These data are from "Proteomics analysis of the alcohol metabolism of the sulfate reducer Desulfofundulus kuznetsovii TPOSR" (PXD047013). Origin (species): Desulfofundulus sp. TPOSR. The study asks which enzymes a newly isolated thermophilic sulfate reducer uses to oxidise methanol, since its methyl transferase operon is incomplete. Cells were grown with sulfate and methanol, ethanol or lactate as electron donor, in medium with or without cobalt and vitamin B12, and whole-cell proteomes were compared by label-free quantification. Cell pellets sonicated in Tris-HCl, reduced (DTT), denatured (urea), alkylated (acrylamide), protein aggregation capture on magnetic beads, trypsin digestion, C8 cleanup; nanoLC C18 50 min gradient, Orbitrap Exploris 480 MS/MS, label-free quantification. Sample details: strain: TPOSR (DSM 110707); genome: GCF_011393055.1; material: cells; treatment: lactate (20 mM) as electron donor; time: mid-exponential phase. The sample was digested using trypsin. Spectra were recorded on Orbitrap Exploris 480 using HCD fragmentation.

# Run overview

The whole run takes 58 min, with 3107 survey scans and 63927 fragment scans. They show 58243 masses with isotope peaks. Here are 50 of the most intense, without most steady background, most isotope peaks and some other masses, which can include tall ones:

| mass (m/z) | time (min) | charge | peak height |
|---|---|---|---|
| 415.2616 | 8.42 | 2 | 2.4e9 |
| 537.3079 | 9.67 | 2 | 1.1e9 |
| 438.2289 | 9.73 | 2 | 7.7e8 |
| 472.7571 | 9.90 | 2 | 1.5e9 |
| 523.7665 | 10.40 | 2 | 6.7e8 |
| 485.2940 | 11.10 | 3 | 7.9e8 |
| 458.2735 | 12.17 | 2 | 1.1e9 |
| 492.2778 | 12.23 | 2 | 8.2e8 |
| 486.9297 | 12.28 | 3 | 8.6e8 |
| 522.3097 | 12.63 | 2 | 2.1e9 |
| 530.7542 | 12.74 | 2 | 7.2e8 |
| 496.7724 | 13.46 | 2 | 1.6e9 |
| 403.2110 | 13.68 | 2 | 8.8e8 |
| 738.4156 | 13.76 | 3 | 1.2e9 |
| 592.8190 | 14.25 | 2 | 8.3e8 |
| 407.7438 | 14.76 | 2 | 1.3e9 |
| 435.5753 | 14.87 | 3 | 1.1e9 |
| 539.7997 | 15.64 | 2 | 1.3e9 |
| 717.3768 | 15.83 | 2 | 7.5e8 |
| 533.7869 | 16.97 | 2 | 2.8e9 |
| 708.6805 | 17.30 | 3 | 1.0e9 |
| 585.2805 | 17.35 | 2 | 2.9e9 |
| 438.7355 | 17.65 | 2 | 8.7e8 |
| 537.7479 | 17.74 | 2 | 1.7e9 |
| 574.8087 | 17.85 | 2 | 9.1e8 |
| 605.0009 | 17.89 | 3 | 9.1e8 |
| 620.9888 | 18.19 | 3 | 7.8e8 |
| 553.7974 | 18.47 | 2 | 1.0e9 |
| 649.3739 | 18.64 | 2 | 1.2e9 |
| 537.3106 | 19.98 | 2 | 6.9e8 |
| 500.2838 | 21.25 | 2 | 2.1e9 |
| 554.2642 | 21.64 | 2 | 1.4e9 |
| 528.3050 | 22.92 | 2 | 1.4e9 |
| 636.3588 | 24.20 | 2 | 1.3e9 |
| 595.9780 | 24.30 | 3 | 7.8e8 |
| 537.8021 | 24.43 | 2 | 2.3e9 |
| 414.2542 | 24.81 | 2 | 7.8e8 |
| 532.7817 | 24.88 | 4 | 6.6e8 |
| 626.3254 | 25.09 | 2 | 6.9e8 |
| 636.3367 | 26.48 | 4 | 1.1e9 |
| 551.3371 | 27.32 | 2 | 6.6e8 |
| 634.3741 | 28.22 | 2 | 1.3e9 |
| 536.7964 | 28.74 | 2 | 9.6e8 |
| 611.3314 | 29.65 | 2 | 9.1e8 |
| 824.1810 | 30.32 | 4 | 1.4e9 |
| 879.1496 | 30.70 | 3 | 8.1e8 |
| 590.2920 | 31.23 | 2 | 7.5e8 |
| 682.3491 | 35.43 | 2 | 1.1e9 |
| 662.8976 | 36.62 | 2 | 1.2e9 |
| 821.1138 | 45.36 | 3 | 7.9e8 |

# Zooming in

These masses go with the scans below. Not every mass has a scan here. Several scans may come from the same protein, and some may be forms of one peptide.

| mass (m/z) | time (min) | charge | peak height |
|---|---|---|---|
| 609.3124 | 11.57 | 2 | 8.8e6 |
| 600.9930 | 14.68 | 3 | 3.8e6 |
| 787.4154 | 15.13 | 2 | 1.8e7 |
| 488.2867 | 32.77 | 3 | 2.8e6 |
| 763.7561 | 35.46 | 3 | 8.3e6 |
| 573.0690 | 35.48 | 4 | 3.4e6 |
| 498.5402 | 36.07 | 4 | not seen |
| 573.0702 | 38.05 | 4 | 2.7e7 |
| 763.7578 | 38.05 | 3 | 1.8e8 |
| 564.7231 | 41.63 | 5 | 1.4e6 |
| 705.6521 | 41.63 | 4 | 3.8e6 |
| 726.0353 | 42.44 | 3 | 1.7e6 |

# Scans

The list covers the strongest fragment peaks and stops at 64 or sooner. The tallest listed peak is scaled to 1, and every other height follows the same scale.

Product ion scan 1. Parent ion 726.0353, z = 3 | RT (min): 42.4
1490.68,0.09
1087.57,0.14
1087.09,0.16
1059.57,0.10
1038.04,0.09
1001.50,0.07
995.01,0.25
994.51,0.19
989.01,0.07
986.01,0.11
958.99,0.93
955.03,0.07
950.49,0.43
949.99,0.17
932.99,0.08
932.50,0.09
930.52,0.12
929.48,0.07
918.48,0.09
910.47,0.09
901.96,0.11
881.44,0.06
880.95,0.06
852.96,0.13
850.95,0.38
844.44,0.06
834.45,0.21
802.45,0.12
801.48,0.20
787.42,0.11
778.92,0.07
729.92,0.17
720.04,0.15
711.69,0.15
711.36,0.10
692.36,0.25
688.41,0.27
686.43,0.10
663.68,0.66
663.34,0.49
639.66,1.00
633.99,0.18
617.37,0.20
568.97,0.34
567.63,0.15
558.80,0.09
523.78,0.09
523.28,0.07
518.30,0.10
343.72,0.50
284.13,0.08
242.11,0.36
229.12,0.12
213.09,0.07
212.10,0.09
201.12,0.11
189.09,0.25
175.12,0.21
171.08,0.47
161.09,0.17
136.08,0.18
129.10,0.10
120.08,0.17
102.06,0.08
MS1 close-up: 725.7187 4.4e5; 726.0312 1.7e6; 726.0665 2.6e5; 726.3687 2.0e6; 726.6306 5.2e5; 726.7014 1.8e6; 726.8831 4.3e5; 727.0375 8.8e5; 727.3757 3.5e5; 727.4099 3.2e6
Possible identities:
* TSAPDMDSLRAMVDLLRER [0.99]
Source protein: Alanine--tRNA ligase (alaS, A0A1M6ID53, Desulfofundulus thermosubterraneus)
Interpreted peaks: 102.06: immonium E, 161.09: a2, 171.08: b2-H2O, 175.12: y1, 189.09: b2, 201.12: int(SL), 213.09: int(PD), 229.12: int(DL), 242.11: b3-H2O, 284.13: int(APD), 343.72: y5 2+, 639.66: y16 3+, 663.34: y17 3+, 663.68: y17 3+ isotope, 686.43: y5, 692.36: y18 3+, 720.04: precursor-H2O 3+, 729.92: y12 2+, 778.92: y13-NH3 2+, 787.42: y13 2+, 844.44: y14-NH3 2+, 852.96: y14 2+, 901.96: y15-NH3 2+, 910.47: y15 2+, 949.99: y16-H2O 2+, 950.49: y16-NH3 2+, 958.99: y16 2+, 986.01: y17-NH3 2+, 994.51: y17 2+, 995.01: y17 2+ isotope, 1001.50: b18 2+, 1038.04: y18 2+, 1490.68: b14

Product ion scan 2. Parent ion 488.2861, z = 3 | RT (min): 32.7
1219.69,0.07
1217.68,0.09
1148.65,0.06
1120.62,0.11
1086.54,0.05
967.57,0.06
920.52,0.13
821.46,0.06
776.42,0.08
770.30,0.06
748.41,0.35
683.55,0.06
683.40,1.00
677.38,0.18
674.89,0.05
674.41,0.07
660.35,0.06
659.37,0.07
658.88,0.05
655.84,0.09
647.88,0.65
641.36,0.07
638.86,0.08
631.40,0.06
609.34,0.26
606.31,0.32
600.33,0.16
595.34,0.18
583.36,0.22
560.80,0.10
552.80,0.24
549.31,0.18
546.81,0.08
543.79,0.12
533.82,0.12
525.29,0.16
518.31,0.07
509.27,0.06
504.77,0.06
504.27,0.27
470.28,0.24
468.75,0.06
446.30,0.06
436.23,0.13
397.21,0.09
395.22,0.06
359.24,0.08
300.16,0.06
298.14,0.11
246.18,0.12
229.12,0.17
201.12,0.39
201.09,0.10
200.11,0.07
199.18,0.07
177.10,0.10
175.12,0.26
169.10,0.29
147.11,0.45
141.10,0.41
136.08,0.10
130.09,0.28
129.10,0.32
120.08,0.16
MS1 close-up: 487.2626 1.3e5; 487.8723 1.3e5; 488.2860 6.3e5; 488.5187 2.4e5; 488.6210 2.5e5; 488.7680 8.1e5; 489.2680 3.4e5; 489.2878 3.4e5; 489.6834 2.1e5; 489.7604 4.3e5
Possible identities:
* PAEVVHRVESLVK [0.99]
Source protein: Alanine--tRNA ligase (alaS, A0A1M6ID53, Desulfofundulus thermosubterraneus)
Interpreted peaks: 129.10: y1-H2O, 130.09: y1-NH3, 141.10: a2, 147.11: y1, 169.10: b2, 201.09: int(AE), 201.12: int(SL), 229.12: int(EV), 246.18: y2, 298.14: b3, 300.16: int(AEV), 395.22: b7 2+, 397.21: b4, 446.30: y4, 509.27: b9 2+, 533.82: y9 2+, 543.79: b10-H2O 2+, 552.80: b10 2+, 583.36: y10 2+, 600.33: b11-H2O 2+, 609.34: b11 2+, 647.88: y11 2+, 658.88: b12 2+, 674.41: y6, 674.89: y12-NH3 2+, 683.40: y12 2+, 967.57: y8, 1217.68: b11

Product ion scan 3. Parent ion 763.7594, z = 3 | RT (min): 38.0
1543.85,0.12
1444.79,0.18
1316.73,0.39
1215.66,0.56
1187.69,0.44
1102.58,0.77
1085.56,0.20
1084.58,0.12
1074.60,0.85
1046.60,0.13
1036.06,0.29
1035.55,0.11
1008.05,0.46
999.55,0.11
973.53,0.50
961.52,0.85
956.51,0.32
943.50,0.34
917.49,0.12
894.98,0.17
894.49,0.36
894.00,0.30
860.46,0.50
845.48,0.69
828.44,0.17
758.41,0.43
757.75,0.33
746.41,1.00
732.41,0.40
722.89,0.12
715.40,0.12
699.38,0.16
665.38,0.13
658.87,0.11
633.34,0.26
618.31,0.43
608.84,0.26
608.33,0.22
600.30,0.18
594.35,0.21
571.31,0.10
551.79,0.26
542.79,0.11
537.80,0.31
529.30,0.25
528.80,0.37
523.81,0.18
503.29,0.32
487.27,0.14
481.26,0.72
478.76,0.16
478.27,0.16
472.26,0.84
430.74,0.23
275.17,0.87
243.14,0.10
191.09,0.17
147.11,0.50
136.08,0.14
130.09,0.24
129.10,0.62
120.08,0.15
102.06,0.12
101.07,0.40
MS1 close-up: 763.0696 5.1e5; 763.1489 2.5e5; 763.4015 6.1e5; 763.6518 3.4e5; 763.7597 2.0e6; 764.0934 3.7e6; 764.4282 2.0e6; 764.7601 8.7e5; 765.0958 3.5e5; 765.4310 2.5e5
Possible identities:
* LARYEVQTLLEQVKDLDGAK [0.99]
Source protein: Alanine--tRNA ligase (alaS, A0A1M6ID53, Desulfofundulus thermosubterraneus)
Interpreted peaks: 101.07: immonium Q, 102.06: immonium E, 129.10: y1-H2O, 130.09: y1-NH3, 136.08: immonium Y, 147.11: y1, 243.14: int(LE), 275.17: y3, 430.74: b7 2+, 472.26: b8-H2O 2+, 478.27: y9-H2O 2+, 478.76: y9-NH3 2+, 481.26: b8 2+, 487.27: y9 2+, 503.29: y5, 528.80: b9-H2O 2+, 529.30: b9-NH3 2+, 537.80: b9 2+, 542.79: y10-H2O 2+, 551.79: y10 2+, 594.35: b10 2+, 600.30: y6-H2O, 608.33: y11 2+, 608.84: y11 2+ isotope, 618.31: y6, 633.34: b5, 658.87: b11 2+, 715.40: y13 2+, 722.89: b12 2+, 732.41: b6, 746.41: y7, 757.75: precursor-H2O 3+, 845.48: y8, 860.46: b7, 894.00: b15 2+, 943.50: b8-H2O, 956.51: y9-NH3, 961.52: b8, 973.53: y9, 999.55: b17-NH3 2+, 1008.05: b17 2+, 1074.60: b9, 1084.58: y10-H2O, 1085.56: y10-NH3, 1102.58: y10, 1187.69: b10, 1215.66: y11, 1316.73: b11, 1444.79: b12, 1543.85: b13

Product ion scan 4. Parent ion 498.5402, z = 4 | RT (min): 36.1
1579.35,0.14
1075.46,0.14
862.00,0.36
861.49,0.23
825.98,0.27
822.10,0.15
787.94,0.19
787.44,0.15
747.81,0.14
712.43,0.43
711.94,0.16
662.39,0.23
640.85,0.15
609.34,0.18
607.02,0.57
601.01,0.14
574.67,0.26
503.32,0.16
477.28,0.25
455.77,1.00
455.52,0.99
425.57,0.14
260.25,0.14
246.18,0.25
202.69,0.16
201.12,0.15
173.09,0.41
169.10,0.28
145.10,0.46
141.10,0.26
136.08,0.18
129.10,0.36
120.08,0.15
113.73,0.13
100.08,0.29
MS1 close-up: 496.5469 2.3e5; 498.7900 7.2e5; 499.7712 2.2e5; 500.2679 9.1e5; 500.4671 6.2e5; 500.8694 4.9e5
Possible identities:
* ATPAEVVHRVESLVKEVK [0.90]
Source protein: Alanine--tRNA ligase (alaS, A0A1M6ID53, Desulfofundulus thermosubterraneus)
Interpreted peaks: 129.10: y1-H2O, 145.10: a2, 173.09: b2, 246.18: y2, 455.52: y16 4+, 455.77: y16 4+ isotope, 503.32: y4, 574.67: y15 3+, 607.02: y16 3+, 662.39: y11 2+, 711.94: y12 2+, 825.98: y14 2+, 861.49: y15 2+

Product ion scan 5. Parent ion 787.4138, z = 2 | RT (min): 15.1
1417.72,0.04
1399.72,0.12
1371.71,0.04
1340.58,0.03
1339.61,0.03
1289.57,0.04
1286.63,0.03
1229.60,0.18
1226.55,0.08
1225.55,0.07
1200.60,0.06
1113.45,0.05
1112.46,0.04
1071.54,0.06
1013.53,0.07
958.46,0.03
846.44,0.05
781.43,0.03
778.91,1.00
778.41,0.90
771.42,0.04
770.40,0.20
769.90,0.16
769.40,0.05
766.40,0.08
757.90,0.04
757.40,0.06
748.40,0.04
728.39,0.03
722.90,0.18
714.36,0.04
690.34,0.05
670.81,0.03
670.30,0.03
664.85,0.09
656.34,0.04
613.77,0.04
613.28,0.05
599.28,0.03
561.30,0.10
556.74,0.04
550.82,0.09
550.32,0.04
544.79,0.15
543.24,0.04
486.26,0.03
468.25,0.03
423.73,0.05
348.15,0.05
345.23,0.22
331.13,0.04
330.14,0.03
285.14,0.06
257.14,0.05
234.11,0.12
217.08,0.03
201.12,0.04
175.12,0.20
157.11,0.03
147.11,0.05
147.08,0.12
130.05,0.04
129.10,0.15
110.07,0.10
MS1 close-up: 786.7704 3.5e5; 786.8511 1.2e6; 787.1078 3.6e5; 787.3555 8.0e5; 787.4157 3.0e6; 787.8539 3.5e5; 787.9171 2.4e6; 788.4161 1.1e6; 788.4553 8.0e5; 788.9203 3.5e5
Possible identities:
* EVKELERESEGLR [0.99]
Source protein: Alanine--tRNA ligase (alaS, A0A1M6ID53, Desulfofundulus thermosubterraneus)
Interpreted peaks: 157.11: y1-H2O, 175.12: y1, 201.12: a2, 217.08: int(ES), 345.23: y3, 423.73: y7 2+, 468.25: b4-H2O, 486.26: b4, 544.79: y9 2+, 561.30: y5, 664.85: y11-NH3 2+, 722.90: y12 2+, 728.39: b6, 778.41: precursor-H2O 2+, 778.91: precursor-NH3 2+, 846.44: y7, 958.46: y8-NH3, 1013.53: b8, 1071.54: y9-NH3, 1200.60: y10-NH3, 1229.60: b10, 1286.63: b11, 1371.71: a12, 1399.72: b12

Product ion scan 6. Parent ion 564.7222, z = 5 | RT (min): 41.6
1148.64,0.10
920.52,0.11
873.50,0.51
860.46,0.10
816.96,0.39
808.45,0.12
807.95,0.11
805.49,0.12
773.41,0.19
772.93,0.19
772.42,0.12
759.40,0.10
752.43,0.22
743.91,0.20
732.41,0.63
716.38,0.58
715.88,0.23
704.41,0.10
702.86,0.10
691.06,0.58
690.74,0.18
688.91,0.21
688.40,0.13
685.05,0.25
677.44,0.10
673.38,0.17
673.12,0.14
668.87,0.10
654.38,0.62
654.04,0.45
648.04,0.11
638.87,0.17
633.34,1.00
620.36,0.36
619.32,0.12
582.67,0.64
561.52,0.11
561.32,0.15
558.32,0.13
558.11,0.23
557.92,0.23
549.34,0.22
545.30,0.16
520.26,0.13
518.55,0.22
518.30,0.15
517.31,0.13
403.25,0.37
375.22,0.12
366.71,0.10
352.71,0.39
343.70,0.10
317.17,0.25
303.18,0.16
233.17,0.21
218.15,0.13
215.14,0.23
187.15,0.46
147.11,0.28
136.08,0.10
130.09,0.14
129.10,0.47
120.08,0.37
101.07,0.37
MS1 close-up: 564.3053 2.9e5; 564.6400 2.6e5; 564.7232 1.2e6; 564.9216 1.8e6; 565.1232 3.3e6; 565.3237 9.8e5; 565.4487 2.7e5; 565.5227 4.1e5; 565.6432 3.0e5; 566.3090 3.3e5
Compared with scan 3, this peptide measures about 530.32 Da heavier. The peaks in common include scan 3's b5, b6, b7 and y1. Moved by the same mass, divided by the ion's charge: that scan's y3 to 805.49 (y8 here), y6 to 1148.64 (y11 here), y9 2+ to 752.43 (y14 2+ here), y10 2+ to 816.96 (y15 2+ here), y11 2+ to 873.50 (y16 2+ here).
Possible identities:
* LARYEVQTLLEQVKDLDGAKFLAAK [0.99]
Source protein: Alanine--tRNA ligase (alaS, A0A1M6ID53, Desulfofundulus thermosubterraneus)
Interpreted peaks: 101.07: immonium Q, 120.08: immonium F, 129.10: y1-H2O, 130.09: y1-NH3, 136.08: immonium Y, 147.11: y1, 187.15: int(TL-CO), 215.14: int(TL), 218.15: y2, 317.17: b5 2+, 366.71: b6 2+, 403.25: y8 2+, 517.31: y10 2+, 520.26: int(ARYE), 549.34: y5, 561.32: precursor-NH3 5+, 561.52: precursor-NH3 5+ isotope, 582.67: y16 3+, 620.36: y17 3+, 633.34: b5, 638.87: y12 2+, 654.04: y18 3+, 654.38: y18 3+ isotope, 677.44: y6, 688.40: y13 2+, 688.91: y13 2+ isotope, 704.41: a6, 732.41: b6, 743.91: y14-NH3 2+, 752.43: y14 2+, 805.49: y8, 807.95: y15-H2O 2+, 808.45: y15-NH3 2+, 816.96: y15 2+, 860.46: b7, 873.50: y16 2+, 920.52: y9, 1148.64: y11

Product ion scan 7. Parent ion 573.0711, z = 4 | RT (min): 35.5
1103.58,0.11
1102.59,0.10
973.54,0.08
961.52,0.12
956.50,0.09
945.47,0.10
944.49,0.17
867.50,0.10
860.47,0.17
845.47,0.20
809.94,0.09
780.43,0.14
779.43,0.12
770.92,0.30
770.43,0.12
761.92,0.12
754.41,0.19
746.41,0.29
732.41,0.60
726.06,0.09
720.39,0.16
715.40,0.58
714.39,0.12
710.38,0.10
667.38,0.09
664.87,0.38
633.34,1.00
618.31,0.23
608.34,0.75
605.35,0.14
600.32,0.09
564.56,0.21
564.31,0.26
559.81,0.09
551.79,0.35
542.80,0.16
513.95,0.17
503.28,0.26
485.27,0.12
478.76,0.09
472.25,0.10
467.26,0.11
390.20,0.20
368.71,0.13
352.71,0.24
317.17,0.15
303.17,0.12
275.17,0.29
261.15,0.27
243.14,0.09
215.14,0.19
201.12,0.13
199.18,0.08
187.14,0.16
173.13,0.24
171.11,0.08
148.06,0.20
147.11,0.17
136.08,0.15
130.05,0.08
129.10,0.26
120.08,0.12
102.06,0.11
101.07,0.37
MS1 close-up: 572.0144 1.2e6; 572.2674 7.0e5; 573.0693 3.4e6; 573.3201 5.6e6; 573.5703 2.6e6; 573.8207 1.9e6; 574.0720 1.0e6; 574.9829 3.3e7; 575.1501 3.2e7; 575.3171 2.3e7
The same neutral mass as scan 3, in a different charge state, but 2 min earlier. Shared peaks include scan 3's y6, y7, y8, y9, y10, y10 2+, y11 2+ and y13 2+.
Possible identities:
* LARYEVQTLLEQVKDLDGAK [0.99]
Source protein: Alanine--tRNA ligase (alaS, A0A1M6ID53, Desulfofundulus thermosubterraneus)
Interpreted peaks: 101.07: immonium Q, 102.06: immonium E, 129.10: y1-H2O, 136.08: immonium Y, 147.11: y1, 187.14: int(TL-CO), 201.12: y2-NH3, 215.14: int(TL), 243.14: y5-H2O 2+, 275.17: y3, 317.17: b5 2+, 390.20: y4, 472.25: b8-H2O 2+, 478.76: y9-NH3 2+, 485.27: y5-H2O, 503.28: y5, 551.79: y10 2+, 605.35: a5, 608.34: y11 2+, 618.31: y6, 633.34: b5, 664.87: y12 2+, 714.39: b6-H2O, 715.40: y13 2+, 726.06: y19 3+, 732.41: b6, 746.41: y7, 770.43: y14-H2O 2+, 770.92: y14-NH3 2+, 779.43: y14 2+, 845.47: y8, 860.47: b7, 944.49: b8-NH3, 956.50: y9-NH3, 961.52: b8, 973.54: y9, 1102.59: y10

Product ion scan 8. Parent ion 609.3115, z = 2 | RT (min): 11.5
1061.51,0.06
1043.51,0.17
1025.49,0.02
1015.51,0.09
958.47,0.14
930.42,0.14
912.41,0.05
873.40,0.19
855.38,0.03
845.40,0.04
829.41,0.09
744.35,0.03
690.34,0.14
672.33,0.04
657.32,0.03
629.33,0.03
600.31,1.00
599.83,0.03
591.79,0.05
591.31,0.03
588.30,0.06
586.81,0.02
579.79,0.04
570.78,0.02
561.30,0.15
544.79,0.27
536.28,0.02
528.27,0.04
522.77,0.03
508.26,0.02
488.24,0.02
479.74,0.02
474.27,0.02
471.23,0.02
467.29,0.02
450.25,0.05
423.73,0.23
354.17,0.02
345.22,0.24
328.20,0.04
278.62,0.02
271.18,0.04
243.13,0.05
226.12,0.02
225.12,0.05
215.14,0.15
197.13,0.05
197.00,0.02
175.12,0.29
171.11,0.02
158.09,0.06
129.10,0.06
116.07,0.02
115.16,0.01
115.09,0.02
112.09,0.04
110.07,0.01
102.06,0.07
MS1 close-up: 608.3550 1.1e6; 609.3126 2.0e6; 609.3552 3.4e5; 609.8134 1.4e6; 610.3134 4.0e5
Against scan 5, the neutral mass is about 356.20 Da lighter. Shared peaks include scan 5's y1, y3, y5, y7 2+ and y9 2+. Moved by the same mass: scan 5's b8 to 657.32 (b5 here), b10 to 873.40 (b7 here), b11 to 930.42 (b8 here), b12 to 1043.51 (b9 here).
Possible identities:
* ELERESEGLR [0.99]
Source protein: Alanine--tRNA ligase (alaS, A0A1M6ID53, Desulfofundulus thermosubterraneus)
Interpreted peaks: 102.06: a1, 112.09: immonium R-NH3, 158.09: y1-NH3, 171.11: int(GL), 175.12: y1, 215.14: a2, 225.12: b2-H2O, 243.13: b2, 271.18: y2-NH3, 328.20: y3-NH3, 345.22: y3, 354.17: b3-H2O, 423.73: y7 2+, 474.27: y4, 479.74: y8-NH3 2+, 488.24: y8 2+, 528.27: b4, 536.28: y9-NH3 2+, 544.79: y9 2+, 561.30: y5, 600.31: precursor-H2O 2+, 629.33: a5, 657.32: b5, 672.33: y6-H2O, 690.34: y6, 744.35: b6, 829.41: y7-NH3, 845.40: a7, 855.38: b7-H2O, 873.40: b7, 912.41: b8-H2O, 930.42: b8, 958.47: y8-NH3, 1015.51: a9, 1025.49: b9-H2O, 1043.51: b9

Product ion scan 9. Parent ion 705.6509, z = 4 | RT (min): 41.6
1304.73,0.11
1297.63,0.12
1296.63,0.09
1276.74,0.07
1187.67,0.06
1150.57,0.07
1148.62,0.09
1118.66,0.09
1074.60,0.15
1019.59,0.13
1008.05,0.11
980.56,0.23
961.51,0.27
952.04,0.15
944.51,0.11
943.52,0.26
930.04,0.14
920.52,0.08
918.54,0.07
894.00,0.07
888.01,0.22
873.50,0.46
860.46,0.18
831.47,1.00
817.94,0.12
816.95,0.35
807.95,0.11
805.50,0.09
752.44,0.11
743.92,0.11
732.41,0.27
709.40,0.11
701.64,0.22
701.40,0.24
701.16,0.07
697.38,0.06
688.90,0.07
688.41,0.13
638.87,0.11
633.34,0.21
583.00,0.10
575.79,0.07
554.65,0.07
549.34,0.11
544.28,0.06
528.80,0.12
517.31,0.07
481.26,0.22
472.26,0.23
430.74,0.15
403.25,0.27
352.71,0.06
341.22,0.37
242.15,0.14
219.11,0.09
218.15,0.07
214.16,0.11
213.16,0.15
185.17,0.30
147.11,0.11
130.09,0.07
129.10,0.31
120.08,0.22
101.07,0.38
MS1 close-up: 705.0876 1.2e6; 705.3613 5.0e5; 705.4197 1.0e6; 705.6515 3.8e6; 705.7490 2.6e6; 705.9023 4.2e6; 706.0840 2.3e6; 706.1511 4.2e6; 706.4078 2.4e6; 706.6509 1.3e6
The same neutral mass as scan 6, in a different charge state and at about the same time. The peaks in common include scan 6's y8 2+, y9, y10 2+, y12 2+, y13 2+, y14 2+, y15 2+ and y16 2+.
Possible identities:
* LARYEVQTLLEQVKDLDGAKFLAAK [0.99]
Source protein: Alanine--tRNA ligase (alaS, A0A1M6ID53, Desulfofundulus thermosubterraneus)
Interpreted peaks: 101.07: immonium Q, 120.08: immonium F, 129.10: y1-H2O, 130.09: y1-NH3, 147.11: y1, 218.15: y2, 403.25: y8 2+, 430.74: b7 2+, 472.26: b8-H2O 2+, 481.26: b8 2+, 517.31: y10 2+, 528.80: b9-H2O 2+, 549.34: y5, 633.34: b5, 638.87: y12 2+, 688.41: y13 2+, 701.40: precursor-NH3 4+, 701.64: precursor-NH3 4+ isotope, 732.41: b6, 743.92: y14-NH3 2+, 752.44: y14 2+, 805.50: y8, 807.95: y15-H2O 2+, 816.95: y15 2+, 860.46: b7, 873.50: y16 2+, 894.00: b15 2+, 920.52: y9, 930.04: y17 2+, 961.51: b8, 980.56: y18 2+, 1008.05: b17 2+, 1074.60: b9, 1276.74: y12
Likely co-fragmented peptide: VIQLPFLGEVTTTSLVNRK (3+, m/z 705.75): 213.16: b2, 341.22: b3, 918.54: y8, 1019.59: y9, 1118.66: y10, 1304.73: y12

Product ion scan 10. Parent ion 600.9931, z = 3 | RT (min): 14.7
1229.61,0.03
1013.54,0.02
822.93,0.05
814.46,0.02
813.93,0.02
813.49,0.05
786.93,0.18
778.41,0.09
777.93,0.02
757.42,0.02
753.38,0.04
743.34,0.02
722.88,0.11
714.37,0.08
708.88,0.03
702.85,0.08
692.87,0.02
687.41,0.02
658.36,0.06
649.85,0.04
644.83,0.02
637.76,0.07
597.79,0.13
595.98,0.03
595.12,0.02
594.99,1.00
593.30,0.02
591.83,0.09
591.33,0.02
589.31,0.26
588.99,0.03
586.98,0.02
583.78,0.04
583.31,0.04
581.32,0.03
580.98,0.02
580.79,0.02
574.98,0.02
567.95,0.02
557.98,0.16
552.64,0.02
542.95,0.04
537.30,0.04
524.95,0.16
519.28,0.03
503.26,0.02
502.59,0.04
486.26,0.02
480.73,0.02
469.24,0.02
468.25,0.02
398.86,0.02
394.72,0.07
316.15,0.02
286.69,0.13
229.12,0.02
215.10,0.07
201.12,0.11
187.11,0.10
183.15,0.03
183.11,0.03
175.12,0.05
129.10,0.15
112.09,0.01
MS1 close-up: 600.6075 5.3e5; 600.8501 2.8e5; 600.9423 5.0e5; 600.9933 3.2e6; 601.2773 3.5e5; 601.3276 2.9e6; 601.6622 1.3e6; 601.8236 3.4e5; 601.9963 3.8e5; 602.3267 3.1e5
Relative to scan 5, this peptide measures about 227.14 Da heavier. Shared peaks include scan 5's b4, b8, b10 and y1. Moved by the same mass, divided by the ion's charge: scan 5's y7 2+ to 537.30 (y9 2+ here), y9 2+ to 658.36 (y11 2+ here).
Possible identities:
* EVKELERESEGLRAR [0.99]
Source protein: Alanine--tRNA ligase (alaS, A0A1M6ID53, Desulfofundulus thermosubterraneus)
Interpreted peaks: 112.09: immonium R-NH3, 175.12: y1, 201.12: a2, 229.12: b2, 286.69: y5 2+, 394.72: y7 2+, 468.25: b4-H2O, 486.26: b4, 524.95: y13 3+, 537.30: y9 2+, 557.98: y14 3+, 593.30: y10-NH3 2+, 594.99: precursor-H2O 3+, 649.85: y11-NH3 2+, 658.36: y11 2+, 714.37: y12-NH3 2+, 722.88: y12 2+, 777.93: y13-H2O 2+, 778.41: b13 2+, 786.93: y13 2+, 813.93: b14 2+, 1013.54: b8, 1229.61: b10

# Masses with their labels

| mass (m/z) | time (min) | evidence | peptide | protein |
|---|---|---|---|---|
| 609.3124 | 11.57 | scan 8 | ELERESEGLR | alaS |
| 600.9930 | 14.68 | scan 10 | EVKELERESEGLRAR | alaS |
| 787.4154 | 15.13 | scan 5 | EVKELERESEGLR | alaS |
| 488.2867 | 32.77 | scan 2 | PAEVVHRVESLVK | alaS |
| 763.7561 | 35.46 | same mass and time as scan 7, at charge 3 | LARYEVQTLLEQVKDLDGAK | alaS |
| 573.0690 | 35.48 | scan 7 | LARYEVQTLLEQVKDLDGAK | alaS |
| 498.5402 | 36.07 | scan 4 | ATPAEVVHRVESLVKEVK | alaS |
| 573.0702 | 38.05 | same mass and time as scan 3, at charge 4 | LARYEVQTLLEQVKDLDGAK | alaS |
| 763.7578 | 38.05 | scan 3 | LARYEVQTLLEQVKDLDGAK | alaS |
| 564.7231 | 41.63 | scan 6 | LARYEVQTLLEQVKDLDGAKFLAAK | alaS |
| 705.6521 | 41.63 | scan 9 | LARYEVQTLLEQVKDLDGAKFLAAK | alaS |
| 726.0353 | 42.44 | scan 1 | TSAPDMDSLRAMVDLLRER | alaS |

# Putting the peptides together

- Scans 1, 2, 3, 4, 5, 6, 7, 8, 9 and 10: 8 peptides of Alanine--tRNA ligase (alaS, A0A1M6ID53, Desulfofundulus thermosubterraneus). These scans cover residues 723-796 of its 878 residues.